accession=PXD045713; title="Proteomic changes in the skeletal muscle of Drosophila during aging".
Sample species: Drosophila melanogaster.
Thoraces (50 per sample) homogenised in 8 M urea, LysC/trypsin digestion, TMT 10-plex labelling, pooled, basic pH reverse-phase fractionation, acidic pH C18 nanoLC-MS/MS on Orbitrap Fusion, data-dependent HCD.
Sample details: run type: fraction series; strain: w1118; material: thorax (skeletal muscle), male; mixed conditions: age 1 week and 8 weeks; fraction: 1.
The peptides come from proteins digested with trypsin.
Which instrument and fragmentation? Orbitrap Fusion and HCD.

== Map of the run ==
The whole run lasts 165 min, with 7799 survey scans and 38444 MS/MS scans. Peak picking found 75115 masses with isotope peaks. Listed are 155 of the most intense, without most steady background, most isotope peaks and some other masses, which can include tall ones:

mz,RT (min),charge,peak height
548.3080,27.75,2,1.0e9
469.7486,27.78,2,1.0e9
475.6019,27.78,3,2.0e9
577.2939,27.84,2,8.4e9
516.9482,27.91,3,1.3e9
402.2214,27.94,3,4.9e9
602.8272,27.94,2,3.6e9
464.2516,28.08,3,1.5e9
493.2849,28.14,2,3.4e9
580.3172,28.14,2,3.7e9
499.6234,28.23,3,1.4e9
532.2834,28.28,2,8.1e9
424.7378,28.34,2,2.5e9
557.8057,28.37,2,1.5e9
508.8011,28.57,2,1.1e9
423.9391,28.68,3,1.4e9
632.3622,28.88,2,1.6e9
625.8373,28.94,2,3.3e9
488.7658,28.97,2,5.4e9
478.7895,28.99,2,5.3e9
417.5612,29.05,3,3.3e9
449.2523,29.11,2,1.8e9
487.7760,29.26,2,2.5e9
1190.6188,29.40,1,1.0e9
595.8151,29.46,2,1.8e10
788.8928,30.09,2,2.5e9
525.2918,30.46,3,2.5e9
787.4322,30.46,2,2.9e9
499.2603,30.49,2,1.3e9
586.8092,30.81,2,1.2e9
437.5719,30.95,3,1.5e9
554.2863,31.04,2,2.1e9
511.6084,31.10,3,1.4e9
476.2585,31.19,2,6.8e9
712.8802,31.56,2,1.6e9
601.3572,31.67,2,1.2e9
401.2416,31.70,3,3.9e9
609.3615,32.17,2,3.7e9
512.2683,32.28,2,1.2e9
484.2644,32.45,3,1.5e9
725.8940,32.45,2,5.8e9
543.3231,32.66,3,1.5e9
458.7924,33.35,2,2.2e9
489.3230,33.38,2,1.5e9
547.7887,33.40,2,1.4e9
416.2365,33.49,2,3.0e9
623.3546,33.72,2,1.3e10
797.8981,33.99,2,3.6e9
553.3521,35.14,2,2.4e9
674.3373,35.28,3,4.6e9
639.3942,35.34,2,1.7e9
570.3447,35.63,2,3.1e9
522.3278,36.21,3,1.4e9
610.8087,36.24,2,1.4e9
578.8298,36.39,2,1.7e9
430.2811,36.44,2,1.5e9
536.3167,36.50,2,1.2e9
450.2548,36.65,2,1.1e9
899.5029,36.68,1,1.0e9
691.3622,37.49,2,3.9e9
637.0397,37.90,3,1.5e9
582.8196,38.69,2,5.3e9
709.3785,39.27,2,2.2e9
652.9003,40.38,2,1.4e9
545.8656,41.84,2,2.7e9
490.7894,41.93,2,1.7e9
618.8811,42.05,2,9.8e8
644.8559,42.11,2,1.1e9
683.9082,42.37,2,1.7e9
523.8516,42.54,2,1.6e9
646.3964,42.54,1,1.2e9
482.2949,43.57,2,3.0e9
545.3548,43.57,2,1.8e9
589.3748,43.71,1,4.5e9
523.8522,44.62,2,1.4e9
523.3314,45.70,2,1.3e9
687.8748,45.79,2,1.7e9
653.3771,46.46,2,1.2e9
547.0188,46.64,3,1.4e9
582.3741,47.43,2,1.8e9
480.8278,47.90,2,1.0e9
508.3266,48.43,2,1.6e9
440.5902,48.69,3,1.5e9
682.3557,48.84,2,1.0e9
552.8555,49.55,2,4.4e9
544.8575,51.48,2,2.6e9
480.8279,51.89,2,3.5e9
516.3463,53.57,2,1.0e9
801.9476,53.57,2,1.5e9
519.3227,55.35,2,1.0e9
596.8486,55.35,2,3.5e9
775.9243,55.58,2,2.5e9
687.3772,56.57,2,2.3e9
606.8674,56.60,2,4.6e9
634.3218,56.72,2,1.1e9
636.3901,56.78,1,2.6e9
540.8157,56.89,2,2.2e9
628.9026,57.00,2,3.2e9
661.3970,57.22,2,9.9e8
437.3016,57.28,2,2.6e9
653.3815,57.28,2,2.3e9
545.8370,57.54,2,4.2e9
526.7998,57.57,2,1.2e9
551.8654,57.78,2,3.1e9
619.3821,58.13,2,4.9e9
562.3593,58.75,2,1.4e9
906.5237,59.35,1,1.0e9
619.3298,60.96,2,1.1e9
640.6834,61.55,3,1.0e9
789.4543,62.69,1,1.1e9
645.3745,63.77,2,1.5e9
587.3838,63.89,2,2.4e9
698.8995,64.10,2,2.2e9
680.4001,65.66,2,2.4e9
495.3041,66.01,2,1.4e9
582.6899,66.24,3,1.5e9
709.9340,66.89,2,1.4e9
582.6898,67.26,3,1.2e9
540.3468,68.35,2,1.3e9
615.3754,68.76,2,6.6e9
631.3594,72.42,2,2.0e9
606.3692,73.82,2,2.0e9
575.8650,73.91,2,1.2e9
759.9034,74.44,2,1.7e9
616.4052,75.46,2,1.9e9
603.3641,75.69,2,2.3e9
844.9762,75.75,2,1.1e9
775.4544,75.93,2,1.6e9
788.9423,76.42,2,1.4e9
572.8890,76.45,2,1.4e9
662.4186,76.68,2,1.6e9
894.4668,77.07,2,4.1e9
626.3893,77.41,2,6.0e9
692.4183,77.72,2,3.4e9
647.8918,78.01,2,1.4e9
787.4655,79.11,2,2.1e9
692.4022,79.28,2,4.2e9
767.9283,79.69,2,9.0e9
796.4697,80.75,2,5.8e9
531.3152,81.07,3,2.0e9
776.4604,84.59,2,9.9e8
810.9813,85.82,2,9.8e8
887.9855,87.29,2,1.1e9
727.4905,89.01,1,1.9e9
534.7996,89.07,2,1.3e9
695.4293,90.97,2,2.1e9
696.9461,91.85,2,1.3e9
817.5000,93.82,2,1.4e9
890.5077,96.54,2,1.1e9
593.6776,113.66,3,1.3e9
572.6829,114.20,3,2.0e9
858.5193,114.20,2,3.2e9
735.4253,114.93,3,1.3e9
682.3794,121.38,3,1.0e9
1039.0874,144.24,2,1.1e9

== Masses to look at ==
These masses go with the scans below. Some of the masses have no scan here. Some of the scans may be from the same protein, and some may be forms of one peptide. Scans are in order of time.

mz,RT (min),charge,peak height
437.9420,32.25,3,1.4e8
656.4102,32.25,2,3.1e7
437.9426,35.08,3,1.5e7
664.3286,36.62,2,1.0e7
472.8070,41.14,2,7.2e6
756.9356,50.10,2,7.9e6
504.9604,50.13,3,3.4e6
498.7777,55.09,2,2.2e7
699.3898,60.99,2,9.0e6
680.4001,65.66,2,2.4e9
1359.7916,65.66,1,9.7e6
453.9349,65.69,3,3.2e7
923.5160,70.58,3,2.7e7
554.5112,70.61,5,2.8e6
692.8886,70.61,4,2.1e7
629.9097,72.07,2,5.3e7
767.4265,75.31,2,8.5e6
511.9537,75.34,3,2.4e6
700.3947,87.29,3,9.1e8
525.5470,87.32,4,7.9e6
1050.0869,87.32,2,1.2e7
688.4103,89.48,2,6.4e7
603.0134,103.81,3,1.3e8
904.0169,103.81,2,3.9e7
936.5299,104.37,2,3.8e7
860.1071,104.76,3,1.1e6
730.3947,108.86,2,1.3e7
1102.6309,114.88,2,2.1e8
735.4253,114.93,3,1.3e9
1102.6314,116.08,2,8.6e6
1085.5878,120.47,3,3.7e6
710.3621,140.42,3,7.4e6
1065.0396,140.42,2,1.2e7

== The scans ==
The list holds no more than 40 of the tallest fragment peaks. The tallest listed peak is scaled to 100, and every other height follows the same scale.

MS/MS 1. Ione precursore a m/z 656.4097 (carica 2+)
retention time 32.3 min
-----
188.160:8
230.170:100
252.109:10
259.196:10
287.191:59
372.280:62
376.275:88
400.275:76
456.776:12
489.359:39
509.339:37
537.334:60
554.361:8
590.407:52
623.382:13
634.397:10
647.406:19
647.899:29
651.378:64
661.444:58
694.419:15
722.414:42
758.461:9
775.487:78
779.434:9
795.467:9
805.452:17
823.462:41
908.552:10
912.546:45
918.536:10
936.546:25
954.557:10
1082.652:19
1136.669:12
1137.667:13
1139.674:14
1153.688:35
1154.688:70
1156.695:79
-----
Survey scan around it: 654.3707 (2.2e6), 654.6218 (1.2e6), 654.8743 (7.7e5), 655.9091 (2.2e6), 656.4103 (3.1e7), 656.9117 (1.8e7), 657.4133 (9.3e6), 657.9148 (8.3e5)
Explained peaks:
cleaved tag	230.170
y1	376.275
y5	775.487
b2	400.275
b4	651.378
a2	372.280
b3	537.334
b1	287.191
y4	661.444
y3	590.407
y6	912.546
b5	722.414
b6	823.462
y2	489.359
a3	509.339
prec-NH3 2+	647.899
b7	936.546
prec-H2O 2+	647.406
b6-H2O	805.452
a5	694.419
a4	623.382
y6 2+	456.776
a7	908.552
b7-H2O	918.536
int. HN	252.109
a1	259.196
y5-NH3	758.461
a6	795.467
ID: (tmt)-GLHNATIK(tmt) (99%)

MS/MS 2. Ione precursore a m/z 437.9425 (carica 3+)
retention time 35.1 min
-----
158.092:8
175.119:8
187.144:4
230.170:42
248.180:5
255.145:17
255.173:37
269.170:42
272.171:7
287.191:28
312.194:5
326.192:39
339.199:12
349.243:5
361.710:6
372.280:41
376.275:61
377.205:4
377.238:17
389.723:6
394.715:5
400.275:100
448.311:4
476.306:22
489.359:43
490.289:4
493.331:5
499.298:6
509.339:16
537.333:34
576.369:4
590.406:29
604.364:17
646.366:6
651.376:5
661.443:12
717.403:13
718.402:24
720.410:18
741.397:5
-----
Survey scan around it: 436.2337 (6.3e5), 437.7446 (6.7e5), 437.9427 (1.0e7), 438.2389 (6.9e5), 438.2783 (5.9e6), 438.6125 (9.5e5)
The same neutral mass as scan 1, in a different charge state, but 3 min later. The peaks in common include scan 1's b1, b2, b3, b4, y1, y2, y3 and y4.
Explained peaks:
b2	400.275
y1	376.275
y2	489.359
cleaved tag	230.170
b3 2+	269.170
a2	372.280
b4 2+	326.192
b3	537.333
y3	590.406
b1	287.191
a3	509.339
y4	661.443
b5 2+	361.710
b4	651.376
ID: (tmt)-GLHNATIK(tmt) (99%)

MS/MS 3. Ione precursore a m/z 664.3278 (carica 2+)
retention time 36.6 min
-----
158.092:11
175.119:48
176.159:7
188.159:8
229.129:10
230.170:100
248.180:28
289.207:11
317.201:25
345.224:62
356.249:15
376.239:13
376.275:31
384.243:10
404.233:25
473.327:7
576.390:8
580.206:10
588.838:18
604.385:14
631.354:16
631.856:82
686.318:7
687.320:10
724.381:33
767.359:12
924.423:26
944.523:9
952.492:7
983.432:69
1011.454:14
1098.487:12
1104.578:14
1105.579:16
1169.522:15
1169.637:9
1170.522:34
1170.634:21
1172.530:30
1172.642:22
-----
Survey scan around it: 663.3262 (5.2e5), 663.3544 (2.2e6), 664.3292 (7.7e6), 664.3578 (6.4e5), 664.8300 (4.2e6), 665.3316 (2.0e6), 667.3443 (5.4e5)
Explained peaks:
cleaved tag	230.170
b7	983.432
y3	345.224
y1	175.119
y8	924.423
b2	404.233
b1	317.201
y9	1011.454
a2	376.239
b5	767.359
y1-NH3	158.092
a1	289.207
int. PYCTD	580.206
y2-NH3	229.129
ID: [+229.1629]-SSPYCTDVAR (90%)

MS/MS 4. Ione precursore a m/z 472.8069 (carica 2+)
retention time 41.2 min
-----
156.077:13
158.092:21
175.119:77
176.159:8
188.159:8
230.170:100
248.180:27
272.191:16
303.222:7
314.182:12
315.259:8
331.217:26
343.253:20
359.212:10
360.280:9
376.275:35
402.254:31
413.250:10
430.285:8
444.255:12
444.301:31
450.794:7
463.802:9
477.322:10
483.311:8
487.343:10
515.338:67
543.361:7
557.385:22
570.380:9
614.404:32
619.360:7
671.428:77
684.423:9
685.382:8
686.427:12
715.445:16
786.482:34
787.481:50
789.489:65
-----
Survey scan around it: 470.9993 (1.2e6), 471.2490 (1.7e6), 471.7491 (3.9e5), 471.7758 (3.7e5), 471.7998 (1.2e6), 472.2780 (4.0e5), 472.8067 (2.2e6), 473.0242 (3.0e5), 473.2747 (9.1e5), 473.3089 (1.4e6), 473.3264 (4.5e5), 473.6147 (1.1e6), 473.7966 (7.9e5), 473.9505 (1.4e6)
Explained peaks:
cleaved tag	230.170
b5	671.428
y1	175.119
b3	515.338
b4	614.404
b2	402.254
b1	331.217
y1-NH3	158.092
y3-NH3	314.182
y4-NH3	413.250
a3	487.343
prec-H2O 2+	463.802
a1	303.222
y5	543.361
ID: (tmt)-TALVGVR (99%)

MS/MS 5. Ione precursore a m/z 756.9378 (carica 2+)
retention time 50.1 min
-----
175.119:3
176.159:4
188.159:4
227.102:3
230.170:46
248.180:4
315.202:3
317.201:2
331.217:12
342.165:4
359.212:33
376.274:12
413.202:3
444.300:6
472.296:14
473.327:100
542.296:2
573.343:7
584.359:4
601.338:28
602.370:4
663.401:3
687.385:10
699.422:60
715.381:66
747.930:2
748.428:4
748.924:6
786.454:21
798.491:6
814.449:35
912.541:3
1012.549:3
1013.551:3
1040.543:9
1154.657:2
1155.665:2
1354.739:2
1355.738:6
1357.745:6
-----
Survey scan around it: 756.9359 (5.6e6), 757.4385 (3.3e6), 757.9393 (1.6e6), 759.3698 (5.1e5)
Explained peaks:
y2	473.327
b4	715.381
y4	699.422
cleaved tag	230.170
b5	814.449
b1	359.212
b3	601.338
a5	786.454
b2	472.296
a1	331.217
y1	376.274
a4	687.385
b7	1040.543
a3	573.343
a2	444.300
y5	798.491
prec-NH3 2+ iso1	748.924
prec-NH3 2+	748.428
y3-H2O	584.359
y3	602.370
a7 iso1	1013.551
int. PE	227.102
a7	1012.549
y6	912.541
y8 iso1	1155.665
prec-H2O 2+	747.930
y8	1154.657
ID: (tmt)-ELENVPEPK(tmt) (99%)

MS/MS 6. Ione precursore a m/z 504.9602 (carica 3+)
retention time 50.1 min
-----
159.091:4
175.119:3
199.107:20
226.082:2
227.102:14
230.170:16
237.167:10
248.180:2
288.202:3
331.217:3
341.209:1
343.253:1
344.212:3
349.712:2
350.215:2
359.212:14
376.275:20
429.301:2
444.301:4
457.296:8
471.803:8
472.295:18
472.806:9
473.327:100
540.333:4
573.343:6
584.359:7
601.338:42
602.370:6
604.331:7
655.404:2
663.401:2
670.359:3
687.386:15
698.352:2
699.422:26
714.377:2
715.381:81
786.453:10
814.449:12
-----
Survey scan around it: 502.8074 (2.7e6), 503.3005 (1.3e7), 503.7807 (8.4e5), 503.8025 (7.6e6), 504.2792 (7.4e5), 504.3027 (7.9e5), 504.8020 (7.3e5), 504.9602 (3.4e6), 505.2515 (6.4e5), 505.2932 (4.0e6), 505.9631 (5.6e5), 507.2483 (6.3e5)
Same neutral mass as scan 5, in a different charge state and at about the same time. The peaks in common include scan 5's b2, b3, b4, b5, y1, y2, y3 and y4.
Explained peaks:
y2	473.327
b4	715.381
b3	601.338
y4	699.422
int. PE-CO	199.107
y1	376.275
b2	472.295
cleaved tag	230.170
a4	687.386
b1	359.212
int. PE	227.102
b5	814.449
y2 2+	237.167
a5	786.453
y3-H2O	584.359
a3	573.343
y3	602.370
a2	444.301
a1	331.217
y4 2+	350.215
b4-NH3	698.352
y4-H2O 2+	341.209
ID: (tmt)-ELENVPEPK(tmt) (99%)

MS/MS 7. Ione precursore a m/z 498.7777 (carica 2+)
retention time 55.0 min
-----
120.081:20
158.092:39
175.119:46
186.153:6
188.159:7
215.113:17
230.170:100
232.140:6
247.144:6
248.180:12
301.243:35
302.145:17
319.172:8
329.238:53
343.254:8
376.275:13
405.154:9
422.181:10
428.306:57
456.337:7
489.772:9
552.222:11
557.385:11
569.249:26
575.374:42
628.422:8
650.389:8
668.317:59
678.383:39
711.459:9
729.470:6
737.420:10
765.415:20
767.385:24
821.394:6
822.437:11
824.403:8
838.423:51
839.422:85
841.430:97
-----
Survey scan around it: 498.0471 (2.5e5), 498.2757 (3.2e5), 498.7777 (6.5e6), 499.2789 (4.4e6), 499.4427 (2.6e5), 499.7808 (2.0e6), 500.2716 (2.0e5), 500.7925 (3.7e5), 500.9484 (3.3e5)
Explained peaks:
cleaved tag	230.170
y6	668.317
b2	428.306
b1	329.238
y1	175.119
b3	575.374
y1-NH3	158.092
b4	678.383
a1	301.243
y5	569.249
b5	765.415
imm. F	120.081
y3-NH3	302.145
y2-NH3	215.113
b6	822.437
y5-NH3	552.222
a5	737.420
y4	422.181
y4-NH3	405.154
prec-H2O 2+	489.772
y3	319.172
a4	650.389
y2	232.140
int. VF	247.144
ID: [+229.1629]-VVFCSGR (90%)

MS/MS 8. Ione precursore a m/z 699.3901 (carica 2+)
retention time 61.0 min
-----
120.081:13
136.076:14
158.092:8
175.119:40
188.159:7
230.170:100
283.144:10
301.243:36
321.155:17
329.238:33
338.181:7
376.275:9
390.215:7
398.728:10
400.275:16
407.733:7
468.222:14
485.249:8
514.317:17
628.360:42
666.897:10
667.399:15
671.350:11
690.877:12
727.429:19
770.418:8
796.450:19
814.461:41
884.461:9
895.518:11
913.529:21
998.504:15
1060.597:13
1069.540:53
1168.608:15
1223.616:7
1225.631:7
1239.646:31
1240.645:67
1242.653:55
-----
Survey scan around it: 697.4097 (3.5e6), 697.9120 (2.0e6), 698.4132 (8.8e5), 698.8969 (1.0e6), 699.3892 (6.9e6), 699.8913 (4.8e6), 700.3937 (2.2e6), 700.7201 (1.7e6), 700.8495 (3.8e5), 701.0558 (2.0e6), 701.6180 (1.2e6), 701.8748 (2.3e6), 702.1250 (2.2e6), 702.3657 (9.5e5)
Explained peaks:
cleaved tag	230.170
y9	1069.540
b4	628.360
b6	814.461
y1	175.119
a1	301.243
b1	329.238
b7	913.529
b6-H2O	796.450
b5	727.429
y2-NH3	321.155
b3	514.317
b2	400.275
y8	998.504
imm. Y	136.076
y3-NH3	468.222
imm. F	120.081
b8	1060.597
prec-NH3 2+	690.877
b7-H2O	895.518
y5	671.350
y7	884.461
y1-NH3	158.092
y6	770.418
y3	485.249
y2	338.181
ID: (tmt)-VANNVSVFYR (99%)

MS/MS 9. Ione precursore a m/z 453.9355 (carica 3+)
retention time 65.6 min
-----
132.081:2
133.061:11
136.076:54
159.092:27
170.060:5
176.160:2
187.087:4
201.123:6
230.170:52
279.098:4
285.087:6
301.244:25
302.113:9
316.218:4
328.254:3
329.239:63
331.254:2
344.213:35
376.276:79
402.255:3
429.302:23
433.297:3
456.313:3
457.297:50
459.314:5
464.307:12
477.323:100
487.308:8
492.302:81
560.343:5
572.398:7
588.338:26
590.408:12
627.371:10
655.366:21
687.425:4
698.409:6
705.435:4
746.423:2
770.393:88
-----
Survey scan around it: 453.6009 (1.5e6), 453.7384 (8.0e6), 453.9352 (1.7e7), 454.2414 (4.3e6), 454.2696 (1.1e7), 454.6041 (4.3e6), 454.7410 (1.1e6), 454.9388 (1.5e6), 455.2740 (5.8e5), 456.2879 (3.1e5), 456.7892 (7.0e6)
Explained peaks:
y2	477.323
b4	770.393
b2	492.302
y1	376.276
b1	329.239
imm. Y	136.076
cleaved tag	230.170
y4-H2O 2+	344.213
a1	301.244
b3	655.366
y3	590.408
a2	464.307
a3	627.371
y3-H2O	572.398
y2-H2O	459.314
y4-H2O	687.425
y4	705.435
int. YD	279.098
ID: (tmt)-VYYDLTK(tmt) (99%)

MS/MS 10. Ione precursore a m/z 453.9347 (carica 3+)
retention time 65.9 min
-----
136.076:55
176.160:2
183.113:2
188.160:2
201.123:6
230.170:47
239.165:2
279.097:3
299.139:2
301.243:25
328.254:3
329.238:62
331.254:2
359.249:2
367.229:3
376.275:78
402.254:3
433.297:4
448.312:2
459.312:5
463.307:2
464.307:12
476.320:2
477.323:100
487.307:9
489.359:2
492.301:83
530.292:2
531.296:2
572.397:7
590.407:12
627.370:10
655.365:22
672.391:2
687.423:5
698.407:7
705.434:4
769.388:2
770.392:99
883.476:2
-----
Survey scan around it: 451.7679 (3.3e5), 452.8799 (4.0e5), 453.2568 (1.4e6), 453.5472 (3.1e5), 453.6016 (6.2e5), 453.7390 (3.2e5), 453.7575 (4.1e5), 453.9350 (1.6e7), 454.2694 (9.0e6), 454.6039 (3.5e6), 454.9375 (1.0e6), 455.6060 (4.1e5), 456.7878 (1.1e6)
The same precursor as scan 9 and at about the same time. Shared peaks include that scan's b1, b2, b3, b4, y1, y2, y3 and y4.
Explained peaks:
y2	477.323
b4	770.392
b2	492.301
y1	376.275
b1	329.238
imm. Y	136.076
cleaved tag	230.170
a1	301.243
b3	655.365
y3	590.407
a2	464.307
a3	627.370
y3-H2O	572.397
y2-H2O	459.312
y4-H2O	687.423
y4	705.434
int. YD	279.097
b5	883.476
y2 2+	239.165
y1-NH3	359.249
ID: (tmt)-VYYDLTK(tmt) (99%)

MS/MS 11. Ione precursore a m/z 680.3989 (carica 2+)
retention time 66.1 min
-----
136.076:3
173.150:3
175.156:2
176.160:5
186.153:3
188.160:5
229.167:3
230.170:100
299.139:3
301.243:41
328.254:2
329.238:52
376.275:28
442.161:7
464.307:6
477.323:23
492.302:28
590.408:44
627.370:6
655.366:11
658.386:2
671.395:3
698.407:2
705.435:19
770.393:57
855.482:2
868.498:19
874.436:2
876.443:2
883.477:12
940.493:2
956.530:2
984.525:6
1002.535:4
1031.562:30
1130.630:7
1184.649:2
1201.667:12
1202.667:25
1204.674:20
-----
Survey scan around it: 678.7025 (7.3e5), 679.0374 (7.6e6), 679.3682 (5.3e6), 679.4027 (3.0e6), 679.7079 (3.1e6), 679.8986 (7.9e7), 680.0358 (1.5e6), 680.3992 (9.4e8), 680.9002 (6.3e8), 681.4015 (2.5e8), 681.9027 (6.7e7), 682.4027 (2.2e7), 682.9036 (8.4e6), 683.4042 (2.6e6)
Same neutral mass as scan 10, in a different charge state and at about the same time. The peaks in common include that scan's b2, b3, b4, b5, y1, y2, y3 and y4.
Explained peaks:
cleaved tag	230.170
b4	770.393
b1	329.238
y3	590.408
a1	301.243
y6	1031.562
y1	376.275
b2	492.302
y2	477.323
y5	868.498
y4	705.435
b5	883.477
b3	655.366
int. YYD	442.161
a2	464.307
b6	984.525
a3	627.370
imm. Y	136.076
prec-H2O 2+	671.395
a5	855.482
a6	956.530
ID: (tmt)-VYYDLTK(tmt) (99%)

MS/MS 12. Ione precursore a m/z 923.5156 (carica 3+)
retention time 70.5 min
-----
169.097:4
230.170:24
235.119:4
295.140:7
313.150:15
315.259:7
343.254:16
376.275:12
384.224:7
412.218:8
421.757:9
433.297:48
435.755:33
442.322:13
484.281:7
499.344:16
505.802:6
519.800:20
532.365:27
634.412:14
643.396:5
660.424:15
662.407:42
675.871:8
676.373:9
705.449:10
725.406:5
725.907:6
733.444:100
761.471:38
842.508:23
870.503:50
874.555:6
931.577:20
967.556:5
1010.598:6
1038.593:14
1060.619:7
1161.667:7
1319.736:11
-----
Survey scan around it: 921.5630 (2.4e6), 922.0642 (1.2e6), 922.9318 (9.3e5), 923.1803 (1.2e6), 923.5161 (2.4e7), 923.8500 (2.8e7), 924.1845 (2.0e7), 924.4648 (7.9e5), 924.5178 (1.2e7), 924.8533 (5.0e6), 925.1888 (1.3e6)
Explained peaks:
b5	733.444
b6	870.503
y2	433.297
b4	662.407
y5	761.471
b6 2+	435.755
y3	532.365
cleaved tag	230.170
a6	842.508
b8 2+	519.800
y7	931.577
b1	343.254
b3	499.344
y4	660.424
int. PTN	313.150
b8	1038.593
a4	634.412
b2	442.322
y1	376.275
y11	1319.736
a5	705.449
b11 2+ iso1	676.373
int. PTNV	412.218
b11 2+	675.871
y8	1060.619
b7 2+	484.281
y9	1161.667
int. PTN-H2O	295.140
a1	315.259
a8	1010.598
y6	874.555
b12 2+ iso1	725.907
y4-NH3	643.396
b7	967.556
b12 2+	725.406
int. HP	235.119
int. PA	169.097
ID: (tmt)-LVGYAHPAPTNVGTTEGITQVGK(tmt) (99%)

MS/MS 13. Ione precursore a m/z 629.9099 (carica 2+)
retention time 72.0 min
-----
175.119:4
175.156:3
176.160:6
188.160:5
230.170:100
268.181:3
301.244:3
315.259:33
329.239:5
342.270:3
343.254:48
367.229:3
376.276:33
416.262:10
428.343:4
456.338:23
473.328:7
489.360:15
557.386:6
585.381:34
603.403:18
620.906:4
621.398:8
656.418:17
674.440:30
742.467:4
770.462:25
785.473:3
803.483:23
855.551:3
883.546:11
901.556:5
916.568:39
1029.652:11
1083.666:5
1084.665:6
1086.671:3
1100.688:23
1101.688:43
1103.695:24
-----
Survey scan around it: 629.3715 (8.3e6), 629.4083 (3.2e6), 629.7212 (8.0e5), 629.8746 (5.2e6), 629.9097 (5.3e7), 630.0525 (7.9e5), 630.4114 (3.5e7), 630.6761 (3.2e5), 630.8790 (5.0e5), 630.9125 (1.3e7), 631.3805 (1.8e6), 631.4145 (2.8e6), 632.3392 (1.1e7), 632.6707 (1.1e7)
Explained peaks:
cleaved tag	230.170
b1	343.254
y6	916.568
b3	585.381
a1	315.259
y1	376.276
y4	674.440
b5	770.462
y5	803.483
b2	456.338
y3	603.403
b4	656.418
y2	489.360
b6	883.546
prec-NH3 2+	621.398
a3	557.386
prec-H2O 2+	620.906
a5	742.467
a2	428.343
a6	855.551
y5-H2O	785.473
ID: (tmt)-LIEANLK(tmt) (40%) or (tmt)-LIEALNK(tmt) (25%)
These differ by one swap of neighbours.

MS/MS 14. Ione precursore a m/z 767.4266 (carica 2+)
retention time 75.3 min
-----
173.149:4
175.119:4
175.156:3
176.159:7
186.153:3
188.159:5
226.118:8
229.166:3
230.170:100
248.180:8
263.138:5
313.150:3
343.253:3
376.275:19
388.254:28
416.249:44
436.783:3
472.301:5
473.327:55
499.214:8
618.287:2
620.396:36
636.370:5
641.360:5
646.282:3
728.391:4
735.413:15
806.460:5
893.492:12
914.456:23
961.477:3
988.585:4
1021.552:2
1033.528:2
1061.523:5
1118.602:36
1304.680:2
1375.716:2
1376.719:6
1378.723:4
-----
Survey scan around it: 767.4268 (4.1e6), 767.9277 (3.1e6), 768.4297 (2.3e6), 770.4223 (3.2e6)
Explained peaks:
cleaved tag	230.170
y2	473.327
b1	416.249
y3	620.396
y8	1118.602
a1	388.254
b6	914.456
y1	376.275
y6	893.492
int. PQSAD	499.214
int. PQ	226.118
b7	1061.523
y5	806.460
b3	641.360
b4	728.391
int. PQSADF	646.282
int. PQS	313.150
a7	1033.528
y7	1021.552
ID: (tmt)-WPQSADFPK(tmt) (99%)

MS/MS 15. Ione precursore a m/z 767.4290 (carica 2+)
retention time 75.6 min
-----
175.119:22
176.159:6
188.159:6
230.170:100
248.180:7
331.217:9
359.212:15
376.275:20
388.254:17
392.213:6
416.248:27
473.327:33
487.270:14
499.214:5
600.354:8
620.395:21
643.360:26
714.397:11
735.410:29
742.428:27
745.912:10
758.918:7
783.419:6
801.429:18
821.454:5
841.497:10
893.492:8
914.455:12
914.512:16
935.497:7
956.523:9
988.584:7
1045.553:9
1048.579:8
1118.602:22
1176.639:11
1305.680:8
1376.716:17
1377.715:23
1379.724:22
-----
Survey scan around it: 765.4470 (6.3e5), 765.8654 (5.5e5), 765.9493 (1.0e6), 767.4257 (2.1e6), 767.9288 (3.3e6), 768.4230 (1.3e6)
Same precursor as scan 14 and at about the same time. The peaks in common include that scan's b1, b6, y1, y2, y3, y6 and y8.
Explained peaks:
cleaved tag	230.170
y2	473.327
b1	416.248
y8	1118.602
y3	620.395
y1	376.275
a1	388.254
y4-H2O 2+	359.212
b6	914.455
y6	893.492
prec-NH3 2+	758.918
int. PQSAD	499.214
ID: (tmt)-WPQSADFPK(tmt) (99%)
Probably mixed in: (tmt)-EQLNSLMTTLR (2+, m/z 767.93): y1 175.119, b2 487.270, b3 600.354, b4 714.397, b5 801.429, y7 821.454, b6 914.512, y8 935.497, b7 1045.553, y9 1048.579, y10 1176.639

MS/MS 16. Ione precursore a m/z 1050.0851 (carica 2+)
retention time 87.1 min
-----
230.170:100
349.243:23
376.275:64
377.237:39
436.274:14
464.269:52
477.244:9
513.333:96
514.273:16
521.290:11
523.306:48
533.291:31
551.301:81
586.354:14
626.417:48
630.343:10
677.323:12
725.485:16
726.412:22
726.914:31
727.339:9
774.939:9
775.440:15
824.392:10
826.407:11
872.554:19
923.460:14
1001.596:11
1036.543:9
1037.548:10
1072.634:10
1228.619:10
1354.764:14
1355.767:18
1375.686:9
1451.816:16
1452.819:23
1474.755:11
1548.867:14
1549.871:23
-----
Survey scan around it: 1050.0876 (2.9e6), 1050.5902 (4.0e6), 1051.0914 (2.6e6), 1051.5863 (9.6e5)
Explained peaks:
cleaved tag	230.170
y2	513.333
b3	551.301
y1	376.275
b2	464.269
y3	626.417
a3	523.306
b1	377.237
y11 2+ iso1	726.914
b3-H2O	533.291
y12 iso1	1549.871
y11 iso1	1452.819
a1	349.243
y11 2+	726.412
y5	872.554
y10 iso1	1355.767
y4	725.485
y11	1451.816
y12 2+ iso1	775.440
y12	1548.867
y10	1354.764
a2	436.274
y6	1001.596
y7	1072.634
b4-H2O	630.343
y12 2+	774.939
int. PPPNA	477.244
ID: (tmt)-FSSPPPNAAEFVIHK(tmt) (99%)

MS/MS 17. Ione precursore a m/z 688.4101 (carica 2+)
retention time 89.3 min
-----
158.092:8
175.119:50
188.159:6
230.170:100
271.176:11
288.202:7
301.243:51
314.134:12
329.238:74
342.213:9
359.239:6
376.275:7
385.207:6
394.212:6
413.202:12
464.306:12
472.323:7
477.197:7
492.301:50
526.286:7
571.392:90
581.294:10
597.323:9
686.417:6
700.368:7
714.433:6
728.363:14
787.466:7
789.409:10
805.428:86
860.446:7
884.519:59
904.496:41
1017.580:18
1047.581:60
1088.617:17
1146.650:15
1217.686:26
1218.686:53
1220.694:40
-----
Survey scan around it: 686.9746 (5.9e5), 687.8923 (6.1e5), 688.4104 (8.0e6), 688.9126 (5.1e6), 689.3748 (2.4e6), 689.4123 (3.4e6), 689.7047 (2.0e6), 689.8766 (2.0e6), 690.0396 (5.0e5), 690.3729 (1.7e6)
Explained peaks:
cleaved tag	230.170
y5	571.392
b5	805.428
b1	329.238
y9	1047.581
y8	884.519
a1	301.243
b2	492.301
y1	175.119
b6	904.496
b7	1017.580
b8	1088.617
a2	464.306
int. PTD	314.134
int. PTDV	413.202
y2-NH3	271.176
y3-NH3	342.213
int. PTDVLA	597.323
y1-NH3	158.092
y7	787.466
y4	472.323
y2	288.202
int. PTDVL	526.286
int. YPTD	477.197
y6	686.417
y3	359.239
ID: (tmt)-VYPTDVLAIR (99%)

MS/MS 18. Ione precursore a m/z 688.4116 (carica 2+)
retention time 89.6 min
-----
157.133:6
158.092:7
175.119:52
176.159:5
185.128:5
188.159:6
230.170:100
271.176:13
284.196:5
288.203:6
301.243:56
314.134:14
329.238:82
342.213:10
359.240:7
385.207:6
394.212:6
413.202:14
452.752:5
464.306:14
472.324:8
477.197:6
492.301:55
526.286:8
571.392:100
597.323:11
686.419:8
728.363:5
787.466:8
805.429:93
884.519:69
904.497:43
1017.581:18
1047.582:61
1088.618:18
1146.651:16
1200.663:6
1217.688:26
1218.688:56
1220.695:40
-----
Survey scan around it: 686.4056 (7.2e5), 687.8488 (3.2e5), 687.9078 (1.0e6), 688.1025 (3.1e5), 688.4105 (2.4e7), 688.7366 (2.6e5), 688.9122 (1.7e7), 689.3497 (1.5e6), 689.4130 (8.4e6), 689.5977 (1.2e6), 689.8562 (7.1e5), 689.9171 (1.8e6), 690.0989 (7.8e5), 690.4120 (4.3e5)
The same precursor as scan 17 and at about the same time. The peaks in common include that scan's y2, y3, y4, y5, y6, y7, y8 and y9.
Explained peaks:
y5	571.392
cleaved tag	230.170
b5	805.429
b1	329.238
y8	884.519
y9	1047.582
a1	301.243
b2	492.301
y1	175.119
b6	904.497
b7	1017.581
b8	1088.618
int. PTD	314.134
a2	464.306
int. PTDV	413.202
y2-NH3	271.176
int. PTDVLA	597.323
y3-NH3	342.213
int. PTDVL	526.286
y6	686.419
y4	472.324
y7	787.466
y1-NH3	158.092
y3	359.240
y2	288.203
int. YPTD	477.197
int. LA-CO	157.133
int. LA	185.128
int. VLA	284.196
ID: (tmt)-VYPTDVLAIR (99%)

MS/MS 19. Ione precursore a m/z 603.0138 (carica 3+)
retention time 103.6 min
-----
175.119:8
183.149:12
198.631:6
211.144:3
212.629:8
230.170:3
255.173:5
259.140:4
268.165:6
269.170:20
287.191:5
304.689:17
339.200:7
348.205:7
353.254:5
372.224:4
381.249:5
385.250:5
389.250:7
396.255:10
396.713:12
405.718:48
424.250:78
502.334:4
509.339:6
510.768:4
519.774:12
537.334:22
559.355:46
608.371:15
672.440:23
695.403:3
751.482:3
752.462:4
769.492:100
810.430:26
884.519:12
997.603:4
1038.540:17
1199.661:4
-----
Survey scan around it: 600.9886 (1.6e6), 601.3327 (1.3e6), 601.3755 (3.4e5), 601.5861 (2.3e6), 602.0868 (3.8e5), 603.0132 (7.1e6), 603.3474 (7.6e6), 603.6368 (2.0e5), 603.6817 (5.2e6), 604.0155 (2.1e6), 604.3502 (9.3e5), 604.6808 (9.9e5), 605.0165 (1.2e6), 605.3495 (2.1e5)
Explained peaks:
y7	769.492
b2	424.250
b6 2+	405.718
y5	559.355
b6	810.430
y6	672.440
b3	537.334
b3 2+	269.170
b4 2+	304.689
b8	1038.540
b4	608.371
b8 2+	519.774
y8	884.519
b6-H2O 2+	396.713
int. PL-CO	183.149
a2	396.255
b2 2+	212.629
y1	175.119
b5-H2O 2+	339.200
b5 2+	348.205
y3	389.250
a3	509.339
int. PLG	268.165
b1	287.191
int. PLGI	381.249
y7 2+	385.250
y4	502.334
y2-NH3	259.140
y11	1199.661
y7-NH3	752.462
b8-H2O 2+	510.768
y9	997.603
y3-NH3	372.224
int. PL	211.144
b5	695.403
cleaved tag	230.170
y7-H2O	751.482
ID: (tmt)-GHLASDLDPLGILTR (99%)

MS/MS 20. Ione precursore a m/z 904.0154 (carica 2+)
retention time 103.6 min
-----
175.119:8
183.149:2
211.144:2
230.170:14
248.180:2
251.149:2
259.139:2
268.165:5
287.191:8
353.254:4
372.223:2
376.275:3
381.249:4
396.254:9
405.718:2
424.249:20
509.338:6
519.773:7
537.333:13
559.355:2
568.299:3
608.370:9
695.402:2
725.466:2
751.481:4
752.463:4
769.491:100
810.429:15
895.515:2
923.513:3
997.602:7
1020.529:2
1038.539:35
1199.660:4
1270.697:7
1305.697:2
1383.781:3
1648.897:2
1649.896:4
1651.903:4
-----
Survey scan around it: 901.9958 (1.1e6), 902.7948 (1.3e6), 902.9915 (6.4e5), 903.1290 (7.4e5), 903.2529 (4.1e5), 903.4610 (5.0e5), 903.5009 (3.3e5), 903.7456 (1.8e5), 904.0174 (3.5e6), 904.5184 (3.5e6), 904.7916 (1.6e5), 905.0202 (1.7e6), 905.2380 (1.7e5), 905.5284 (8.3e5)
The same neutral mass as scan 19, in a different charge state and at about the same time. Recurring here: scan 19's b6, b8, b8 2+, y1, y5, y7, y9 and y11.
Explained peaks:
y7	769.491
b8	1038.539
b2	424.249
b6	810.429
cleaved tag	230.170
b3	537.333
a2	396.254
b4	608.370
b1	287.191
y1	175.119
y9	997.602
b8 2+	519.773
y12	1270.697
a3	509.338
int. PLG	268.165
y7-NH3	752.463
y7-H2O	751.481
int. PLGI	381.249
y11	1199.660
b7	923.513
y13	1383.781
b9 2+	568.299
int. PL-CO	183.149
y5	559.355
y3-NH3	372.223
y2-NH3	259.139
b8-H2O	1020.529
b5	695.402
a7	895.515
int. PL	211.144
b11	1305.697
int. HL	251.149
ID: (tmt)-GHLASDLDPLGILTR (99%)

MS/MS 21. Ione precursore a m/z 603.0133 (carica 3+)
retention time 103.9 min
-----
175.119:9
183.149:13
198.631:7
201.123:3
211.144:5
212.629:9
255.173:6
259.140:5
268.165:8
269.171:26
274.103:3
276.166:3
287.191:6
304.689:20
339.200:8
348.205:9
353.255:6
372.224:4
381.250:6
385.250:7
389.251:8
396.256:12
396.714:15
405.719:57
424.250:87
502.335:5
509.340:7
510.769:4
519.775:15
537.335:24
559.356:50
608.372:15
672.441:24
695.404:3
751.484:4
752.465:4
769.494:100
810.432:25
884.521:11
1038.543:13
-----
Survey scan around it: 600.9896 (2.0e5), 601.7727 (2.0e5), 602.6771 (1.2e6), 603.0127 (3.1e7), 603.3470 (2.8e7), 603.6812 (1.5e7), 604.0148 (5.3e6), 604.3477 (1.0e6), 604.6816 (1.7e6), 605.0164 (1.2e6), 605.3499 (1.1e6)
The same precursor as scan 19 and at about the same time. The peaks in common include that scan's y1, y3, y4, y5, y6, y7, y7 2+ and y8.
Explained peaks:
y7	769.494
b2	424.250
b6 2+	405.719
y5	559.356
b3 2+	269.171
b6	810.432
b3	537.335
y6	672.441
b4 2+	304.689
b4	608.372
b6-H2O 2+	396.714
b8 2+	519.775
int. PL-CO	183.149
b8	1038.543
a2	396.256
y8	884.521
b5 2+	348.205
y1	175.119
b2 2+	212.629
b5-H2O 2+	339.200
int. PLG	268.165
y3	389.251
y7 2+	385.250
a3	509.340
b1	287.191
int. PLGI	381.250
y4	502.335
y2-NH3	259.140
int. PL	211.144
b8-H2O 2+	510.769
y3-NH3	372.224
y7-NH3	752.465
y7-H2O	751.484
b5	695.404
y2	276.166
int. ASD	274.103
ID: (tmt)-GHLASDLDPLGILTR (99%)

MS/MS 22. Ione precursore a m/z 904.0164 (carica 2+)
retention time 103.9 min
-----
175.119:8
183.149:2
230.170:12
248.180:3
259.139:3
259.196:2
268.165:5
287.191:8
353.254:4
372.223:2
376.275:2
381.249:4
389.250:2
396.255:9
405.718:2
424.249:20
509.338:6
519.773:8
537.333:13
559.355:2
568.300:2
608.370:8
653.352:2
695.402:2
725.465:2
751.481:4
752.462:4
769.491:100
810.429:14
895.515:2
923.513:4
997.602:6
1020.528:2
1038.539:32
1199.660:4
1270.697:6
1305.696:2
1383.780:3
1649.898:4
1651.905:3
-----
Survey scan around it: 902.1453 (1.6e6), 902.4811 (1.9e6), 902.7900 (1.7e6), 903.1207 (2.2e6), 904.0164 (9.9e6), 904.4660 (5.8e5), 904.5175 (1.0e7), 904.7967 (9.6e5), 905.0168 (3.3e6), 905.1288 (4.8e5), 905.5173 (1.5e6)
Same neutral mass as scan 21, in a different charge state and at about the same time. The peaks in common include that scan's b5, b6, b8, b8 2+, y1, y3, y5 and y7.
Explained peaks:
y7	769.491
b8	1038.539
b2	424.249
b6	810.429
b3	537.333
cleaved tag	230.170
a2	396.255
b4	608.370
y1	175.119
b1	287.191
b8 2+	519.773
y9	997.602
a3	509.338
y12	1270.697
int. PLG	268.165
y7-NH3	752.462
int. PLGI	381.249
y7-H2O	751.481
y11	1199.660
b7	923.513
y13	1383.780
y2-NH3	259.139
b9 2+	568.300
b11 2+	653.352
b5	695.402
b8-H2O	1020.528
y5	559.355
a1	259.196
y3-NH3	372.223
y3	389.250
a7	895.515
b11	1305.696
ID: (tmt)-GHLASDLDPLGILTR (99%)

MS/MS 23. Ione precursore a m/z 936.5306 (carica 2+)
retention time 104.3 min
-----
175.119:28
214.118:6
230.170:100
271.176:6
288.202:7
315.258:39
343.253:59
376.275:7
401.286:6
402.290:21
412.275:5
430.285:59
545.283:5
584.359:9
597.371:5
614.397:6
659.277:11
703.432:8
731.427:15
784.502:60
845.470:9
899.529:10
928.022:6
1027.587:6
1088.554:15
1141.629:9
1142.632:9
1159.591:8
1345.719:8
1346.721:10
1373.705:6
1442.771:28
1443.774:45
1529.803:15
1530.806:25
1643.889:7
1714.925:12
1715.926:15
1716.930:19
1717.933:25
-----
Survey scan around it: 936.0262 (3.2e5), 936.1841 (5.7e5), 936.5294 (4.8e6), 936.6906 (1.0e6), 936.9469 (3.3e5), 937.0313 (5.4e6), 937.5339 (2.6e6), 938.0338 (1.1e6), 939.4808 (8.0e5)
Explained peaks:
cleaved tag	230.170
y7	784.502
b1	343.253
b2	430.285
y13 iso1	1443.774
a1	315.258
y13	1442.771
y1	175.119
y14 iso1	1530.806
a2	402.290
b5	731.427
b8	1088.554
y14	1529.803
int. PGFNQD	659.277
y8	899.529
y12 iso1	1346.721
b6	845.470
y10 iso1	1142.632
b4	584.359
y10	1141.629
b9	1159.591
y12	1345.719
a5	703.432
y2	288.202
y3	401.286
y9	1027.587
y5	614.397
y2-NH3	271.176
prec-NH3 2+	928.022
int. VN	214.118
b2-H2O	412.275
y5-NH3	597.371
ID: (tmt)-LSPGFNQDAVNVILR (99%)

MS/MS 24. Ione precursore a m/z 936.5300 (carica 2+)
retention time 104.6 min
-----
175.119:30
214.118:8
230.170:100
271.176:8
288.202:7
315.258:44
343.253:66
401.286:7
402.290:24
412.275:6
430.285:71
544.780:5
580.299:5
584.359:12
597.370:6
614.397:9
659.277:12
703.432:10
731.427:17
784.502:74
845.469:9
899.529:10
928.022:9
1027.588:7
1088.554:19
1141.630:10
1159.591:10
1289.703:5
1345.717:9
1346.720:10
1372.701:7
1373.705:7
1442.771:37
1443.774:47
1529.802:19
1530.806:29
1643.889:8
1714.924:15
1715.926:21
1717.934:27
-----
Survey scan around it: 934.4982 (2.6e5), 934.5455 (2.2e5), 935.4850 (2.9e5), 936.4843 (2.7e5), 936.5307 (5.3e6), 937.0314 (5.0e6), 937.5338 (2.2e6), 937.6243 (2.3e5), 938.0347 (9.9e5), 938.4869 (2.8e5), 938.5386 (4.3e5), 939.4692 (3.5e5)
Same precursor as scan 23 and at about the same time. Recurring here: that scan's y5, y7, y8, y9, y10, y12, y13 and y14.
Explained peaks:
cleaved tag	230.170
y7	784.502
b2	430.285
b1	343.253
y13 iso1	1443.774
a1	315.258
y13	1442.771
y1	175.119
y14 iso1	1530.806
a2	402.290
b8	1088.554
y14	1529.802
b5	731.427
int. PGFNQD	659.277
b4	584.359
y12 iso1	1346.720
y10	1141.630
a5	703.432
y8	899.529
b9	1159.591
y5	614.397
y12	1345.717
b6	845.469
prec-NH3 2+	928.022
y2-NH3	271.176
int. VN	214.118
y2	288.202
y9	1027.588
b11 iso1	1373.705
y3	401.286
b11	1372.701
b2-H2O	412.275
y5-NH3	597.370
ID: (tmt)-LSPGFNQDAVNVILR (99%)

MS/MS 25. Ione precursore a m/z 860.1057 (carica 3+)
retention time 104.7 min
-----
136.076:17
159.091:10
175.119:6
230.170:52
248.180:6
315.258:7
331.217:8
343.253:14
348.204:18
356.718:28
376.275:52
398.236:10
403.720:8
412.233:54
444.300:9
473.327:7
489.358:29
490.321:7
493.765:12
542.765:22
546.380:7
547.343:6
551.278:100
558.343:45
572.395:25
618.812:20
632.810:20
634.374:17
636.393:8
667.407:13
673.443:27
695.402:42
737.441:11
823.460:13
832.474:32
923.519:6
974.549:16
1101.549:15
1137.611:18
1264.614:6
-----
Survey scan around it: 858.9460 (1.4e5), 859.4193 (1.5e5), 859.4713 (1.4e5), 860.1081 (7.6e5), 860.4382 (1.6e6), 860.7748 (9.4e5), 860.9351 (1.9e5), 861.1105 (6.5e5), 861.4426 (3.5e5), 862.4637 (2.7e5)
Explained peaks:
b7 2+	551.278
b5 2+	412.233
cleaved tag	230.170
y1	376.275
b3	558.343
b4	695.402
y2	489.358
y4-CH4SO	673.443
y3-CH4SO	572.395
b7-NH3 2+	542.765
b8 2+	632.810
b4 2+	348.204
y7-CH4SO	1137.611
imm. Y	136.076
y6-CH4SO	974.549
b7	1101.549
b5	823.460
a4	667.407
b6 2+	493.765
y4	737.441
imm. W	159.091
b2	444.300
b1	331.217
b5-NH3 2+	403.720
y3	636.393
b8	1264.614
y5	923.519
ID: (tmt)-TLNHQYDYIYDWTM(ox)LK(tmt) (99%)

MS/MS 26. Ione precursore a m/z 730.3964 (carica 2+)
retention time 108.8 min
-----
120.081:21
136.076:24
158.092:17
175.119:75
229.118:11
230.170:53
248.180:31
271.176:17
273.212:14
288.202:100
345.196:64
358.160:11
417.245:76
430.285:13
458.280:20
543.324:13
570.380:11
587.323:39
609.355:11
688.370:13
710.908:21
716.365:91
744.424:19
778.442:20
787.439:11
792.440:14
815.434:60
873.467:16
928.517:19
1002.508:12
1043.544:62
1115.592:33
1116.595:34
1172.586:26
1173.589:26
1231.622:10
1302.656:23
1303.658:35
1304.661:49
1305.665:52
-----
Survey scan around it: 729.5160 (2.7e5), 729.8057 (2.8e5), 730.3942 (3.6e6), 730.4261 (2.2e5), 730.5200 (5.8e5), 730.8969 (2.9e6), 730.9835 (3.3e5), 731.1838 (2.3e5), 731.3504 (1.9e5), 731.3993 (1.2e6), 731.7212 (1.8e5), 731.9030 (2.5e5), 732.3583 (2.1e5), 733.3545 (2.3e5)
Explained peaks:
y2	288.202
b4	716.365
y3	417.245
y1	175.119
b1	345.196
b7	1043.544
b5	815.434
cleaved tag	230.170
b3	587.323
y9 iso1	1116.595
y9	1115.592
b8 iso1	1173.589
b8	1172.586
b2	458.280
b6	928.517
y6	744.424
y2-NH3	271.176
y1-NH3	158.092
y7	873.467
a4	688.370
a2	430.285
y8	1002.508
int. EEV	358.160
a5	787.439
int. EV	229.118
ID: (tmt)-DLEEVLDEIR (99%)

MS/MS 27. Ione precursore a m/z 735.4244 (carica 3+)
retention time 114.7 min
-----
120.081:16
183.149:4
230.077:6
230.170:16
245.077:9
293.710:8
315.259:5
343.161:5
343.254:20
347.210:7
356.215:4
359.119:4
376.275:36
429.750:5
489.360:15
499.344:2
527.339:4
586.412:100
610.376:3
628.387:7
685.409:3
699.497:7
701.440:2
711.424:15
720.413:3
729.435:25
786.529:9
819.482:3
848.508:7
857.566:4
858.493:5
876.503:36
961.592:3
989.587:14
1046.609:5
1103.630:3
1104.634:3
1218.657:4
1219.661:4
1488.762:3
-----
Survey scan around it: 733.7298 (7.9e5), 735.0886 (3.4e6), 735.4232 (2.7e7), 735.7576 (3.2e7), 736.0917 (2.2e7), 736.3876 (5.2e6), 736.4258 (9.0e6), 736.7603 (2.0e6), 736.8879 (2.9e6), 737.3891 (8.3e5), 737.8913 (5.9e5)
Explained peaks:
y3	586.412
y1	376.275
b6	876.503
b5	729.435
b1	343.254
imm. F	120.081
cleaved tag	230.170
y2	489.360
b5-H2O	711.424
b7	989.587
y5	786.529
int. DE	245.077
y3 2+	293.710
y4	699.497
a6	848.508
b4	628.387
int. GGD	230.077
a1	315.259
b8	1046.609
b6-H2O	858.493
int. IGGD	343.161
b10 iso1	1219.661
int. GGDE	359.119
b3	527.339
b10	1218.657
y6	857.566
b4-H2O	610.376
b9 iso1	1104.634
b9	1103.630
a7	961.592
a5	701.440
a3	499.344
ID: (tmt)-LPSTTFIGGDEASLPLK(tmt) (99%)

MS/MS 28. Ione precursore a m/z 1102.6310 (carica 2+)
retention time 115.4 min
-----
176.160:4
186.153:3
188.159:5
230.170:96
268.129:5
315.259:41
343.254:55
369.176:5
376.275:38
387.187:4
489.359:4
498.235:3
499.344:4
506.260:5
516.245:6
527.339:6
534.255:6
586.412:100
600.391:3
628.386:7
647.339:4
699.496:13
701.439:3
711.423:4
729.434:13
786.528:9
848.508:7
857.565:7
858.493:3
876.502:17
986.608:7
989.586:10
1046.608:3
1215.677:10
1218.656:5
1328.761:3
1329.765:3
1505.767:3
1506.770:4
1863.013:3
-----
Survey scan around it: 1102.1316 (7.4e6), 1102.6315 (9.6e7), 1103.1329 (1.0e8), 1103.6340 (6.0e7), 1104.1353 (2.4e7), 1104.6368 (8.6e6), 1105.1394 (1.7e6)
The same neutral mass as scan 27, at another charge. The peaks in common include that scan's b8, b10, y1, y2, y3, y4, y5 and y6.
Explained peaks:
y3	586.412
cleaved tag	230.170
b1	343.254
a1	315.259
y1	376.275
b6	876.502
b5	729.434
y4	699.496
y10	1215.677
b7	989.586
y5	786.528
y7	986.608
b4	628.386
y6	857.565
a6	848.508
int. PSTTF	534.255
b3	527.339
b10	1218.656
y2	489.359
b13 iso1	1506.770
b5-H2O	711.423
int. PSTTFI	647.339
int. PSTT	387.187
a3	499.344
a4	600.391
y11 iso1	1329.765
b6-H2O	858.493
a5	701.439
b13	1505.767
b8	1046.608
y11	1328.761
ID: (tmt)-LPSTTFIGGDEASLPLK(tmt) (99%)

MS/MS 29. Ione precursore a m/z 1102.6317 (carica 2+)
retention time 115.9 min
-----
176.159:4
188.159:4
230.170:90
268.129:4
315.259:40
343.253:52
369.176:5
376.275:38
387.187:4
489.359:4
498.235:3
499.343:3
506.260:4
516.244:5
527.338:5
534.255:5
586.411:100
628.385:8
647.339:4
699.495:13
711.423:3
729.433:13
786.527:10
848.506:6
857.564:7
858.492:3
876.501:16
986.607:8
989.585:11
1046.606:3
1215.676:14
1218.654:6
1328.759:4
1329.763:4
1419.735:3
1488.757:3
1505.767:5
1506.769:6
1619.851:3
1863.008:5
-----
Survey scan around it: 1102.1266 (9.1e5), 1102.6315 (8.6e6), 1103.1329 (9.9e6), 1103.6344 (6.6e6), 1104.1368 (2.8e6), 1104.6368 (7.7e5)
Same precursor as scan 28. Recurring here: that scan's y2, y3, y4, y5, y6, y7, y10 and y11.
Explained peaks:
y3	586.411
cleaved tag	230.170
b1	343.253
a1	315.259
y1	376.275
b6	876.501
y10	1215.676
b5	729.433
y4	699.495
b7	989.585
y5	786.527
b4	628.385
y7	986.607
y6	857.564
a6	848.506
b10	1218.654
b13 iso1	1506.769
int. PSTTF	534.255
b3	527.338
b13	1505.767
y2	489.359
int. PSTTFI	647.339
y11 iso1	1329.763
int. PSTT	387.187
y11	1328.759
b8	1046.606
b5-H2O	711.423
a3	499.343
b6-H2O	858.492
ID: (tmt)-LPSTTFIGGDEASLPLK(tmt) (99%)

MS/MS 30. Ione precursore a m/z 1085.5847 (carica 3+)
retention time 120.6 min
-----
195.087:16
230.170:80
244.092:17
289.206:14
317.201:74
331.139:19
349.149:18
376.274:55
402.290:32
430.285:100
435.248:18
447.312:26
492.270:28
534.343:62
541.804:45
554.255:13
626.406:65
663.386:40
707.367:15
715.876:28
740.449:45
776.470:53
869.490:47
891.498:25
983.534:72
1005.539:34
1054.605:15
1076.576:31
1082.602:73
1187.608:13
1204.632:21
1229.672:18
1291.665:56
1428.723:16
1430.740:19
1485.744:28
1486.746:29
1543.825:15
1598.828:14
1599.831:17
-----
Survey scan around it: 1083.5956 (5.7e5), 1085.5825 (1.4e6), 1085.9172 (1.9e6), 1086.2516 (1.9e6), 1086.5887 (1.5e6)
Explained peaks:
b2	430.285
cleaved tag	230.170
b1	317.201
b8	1082.602
b7	983.534
b4	626.406
y3	534.343
y10	1291.665
y1	376.274
y5	776.470
b6	869.490
b5	740.449
y4	663.386
y7	1005.539
a2	402.290
y8	1076.576
y12 iso1	1486.746
y12	1485.744
y2	447.312
y6	891.498
y9	1204.632
int. FNS-H2O	331.139
b11	1430.740
b9	1229.672
int. FNS	349.149
int. NE	244.092
y13 iso1	1599.831
y11	1428.723
int. GH	195.087
a8	1054.605
b12	1543.825
a1	289.206
y13	1598.828
int. PVNEN	554.255
y9-NH3	1187.608
ID: (tmt)-SLPVNENVFNSLILGHSQANDLESAK(tmt) (99%)

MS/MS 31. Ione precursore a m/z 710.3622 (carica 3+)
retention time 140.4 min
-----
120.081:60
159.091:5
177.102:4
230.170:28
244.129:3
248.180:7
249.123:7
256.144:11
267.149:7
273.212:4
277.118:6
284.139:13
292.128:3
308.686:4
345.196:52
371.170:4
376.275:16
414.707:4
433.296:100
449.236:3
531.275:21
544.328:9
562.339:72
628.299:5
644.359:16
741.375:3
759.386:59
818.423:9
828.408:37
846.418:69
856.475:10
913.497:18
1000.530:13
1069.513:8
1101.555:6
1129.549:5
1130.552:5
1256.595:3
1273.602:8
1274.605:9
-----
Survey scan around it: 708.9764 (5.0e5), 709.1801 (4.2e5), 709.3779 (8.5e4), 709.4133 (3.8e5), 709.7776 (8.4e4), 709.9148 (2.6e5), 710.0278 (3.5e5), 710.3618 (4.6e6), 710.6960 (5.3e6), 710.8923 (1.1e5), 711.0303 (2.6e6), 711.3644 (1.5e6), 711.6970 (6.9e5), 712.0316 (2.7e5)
Explained peaks:
y2	433.296
y3	562.339
b5	846.418
imm. F	120.081
b4	759.386
b1	345.196
b5-H2O	828.408
cleaved tag	230.170
b2	531.275
y6	913.497
b3	644.359
y1	376.275
int. PW	284.139
y7	1000.530
int. PW-CO	256.144
y5	856.475
y3-H2O	544.328
b9 iso1	1274.605
a5	818.423
b9	1273.602
int. FE-CO	249.123
a7	1101.555
int. FE	277.118
imm. W	159.091
b7	1129.549
b7 iso1	1130.552
int. SPW	371.170
int. SGF	292.128
b4-H2O	741.375
ID: (tmt)-DWLDSPWSGFFEGK(tmt) (99%)

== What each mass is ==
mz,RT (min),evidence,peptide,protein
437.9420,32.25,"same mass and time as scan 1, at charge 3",(tmt)-GLHNATIK(tmt),cype
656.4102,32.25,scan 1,(tmt)-GLHNATIK(tmt),cype
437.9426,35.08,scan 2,(tmt)-GLHNATIK(tmt),cype
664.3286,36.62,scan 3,[+229.1629]-SSPYCTDVAR,Ogdh1
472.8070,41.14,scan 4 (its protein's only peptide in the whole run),(tmt)-TALVGVR,CadN (or a close relative) (rests on one peptide)
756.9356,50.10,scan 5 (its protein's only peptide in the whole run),(tmt)-ELENVPEPK(tmt),"Uncharacterized protein, isoform A (Q9W039) (rests on one peptide)"
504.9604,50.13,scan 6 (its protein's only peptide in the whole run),(tmt)-ELENVPEPK(tmt),"Uncharacterized protein, isoform A (Q9W039) (rests on one peptide)"
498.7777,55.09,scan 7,[+229.1629]-VVFCSGR,Ogdh1
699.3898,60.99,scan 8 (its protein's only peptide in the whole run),(tmt)-VANNVSVFYR,SPoCk (rests on one peptide)
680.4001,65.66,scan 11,(tmt)-VYYDLTK(tmt),Ogdh1
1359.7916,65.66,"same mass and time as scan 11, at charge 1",(tmt)-VYYDLTK(tmt),Ogdh1
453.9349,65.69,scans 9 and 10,(tmt)-VYYDLTK(tmt),Ogdh1
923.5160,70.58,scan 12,(tmt)-LVGYAHPAPTNVGTTEGITQVGK(tmt),mEFTs
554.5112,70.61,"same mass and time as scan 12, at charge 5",(tmt)-LVGYAHPAPTNVGTTEGITQVGK(tmt),mEFTs
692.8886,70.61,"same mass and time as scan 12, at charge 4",(tmt)-LVGYAHPAPTNVGTTEGITQVGK(tmt),mEFTs
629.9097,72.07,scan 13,(tmt)-LIEANLK(tmt) (only a guess),-
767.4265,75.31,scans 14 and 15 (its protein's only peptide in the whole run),(tmt)-WPQSADFPK(tmt),RabGGTa (rests on one peptide)
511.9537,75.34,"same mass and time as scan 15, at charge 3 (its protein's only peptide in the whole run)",(tmt)-WPQSADFPK(tmt),RabGGTa (rests on one peptide)
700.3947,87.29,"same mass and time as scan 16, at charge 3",(tmt)-FSSPPPNAAEFVIHK(tmt),Ogdh1
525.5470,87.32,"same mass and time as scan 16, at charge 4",(tmt)-FSSPPPNAAEFVIHK(tmt),Ogdh1
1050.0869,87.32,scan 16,(tmt)-FSSPPPNAAEFVIHK(tmt),Ogdh1
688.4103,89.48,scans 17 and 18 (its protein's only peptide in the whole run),(tmt)-VYPTDVLAIR,Bhmt (rests on one peptide)
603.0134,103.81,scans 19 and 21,(tmt)-GHLASDLDPLGILTR,Ogdh1
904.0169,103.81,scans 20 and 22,(tmt)-GHLASDLDPLGILTR,Ogdh1
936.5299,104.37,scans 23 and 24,(tmt)-LSPGFNQDAVNVILR,bsf
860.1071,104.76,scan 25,(tmt)-TLNHQYDYIYDWTM(ox)LK(tmt),CkIalpha
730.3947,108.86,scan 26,(tmt)-DLEEVLDEIR,bsf
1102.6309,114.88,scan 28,(tmt)-LPSTTFIGGDEASLPLK(tmt),Ogdh1
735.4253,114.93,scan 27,(tmt)-LPSTTFIGGDEASLPLK(tmt),Ogdh1
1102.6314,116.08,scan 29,(tmt)-LPSTTFIGGDEASLPLK(tmt),Ogdh1
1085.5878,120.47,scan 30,(tmt)-SLPVNENVFNSLILGHSQANDLESAK(tmt),bsf
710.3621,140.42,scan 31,(tmt)-DWLDSPWSGFFEGK(tmt),Ogdh1
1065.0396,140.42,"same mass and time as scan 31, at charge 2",(tmt)-DWLDSPWSGFFEGK(tmt),Ogdh1

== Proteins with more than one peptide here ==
- Scans 3, 7, 9, 10, 11, 16, 19, 20, 21, 22, 27, 28, 29 and 31: 7 peptides of 2-oxoglutarate dehydrogenase, mitochondrial (Ogdh1, Q8IQQ0). These scans cover residues 141-155, 192-208, 460-469, 586-599, 621-635 and 902-915 of its 1017 residues.
- Scans 23, 24, 26 and 30: 3 peptides of Leucine-rich PPR motif-containing protein, mitochondrial (bsf, Q9VJ86). These scans cover residues 82-91, 205-230 and 308-322 of its 1412 residues.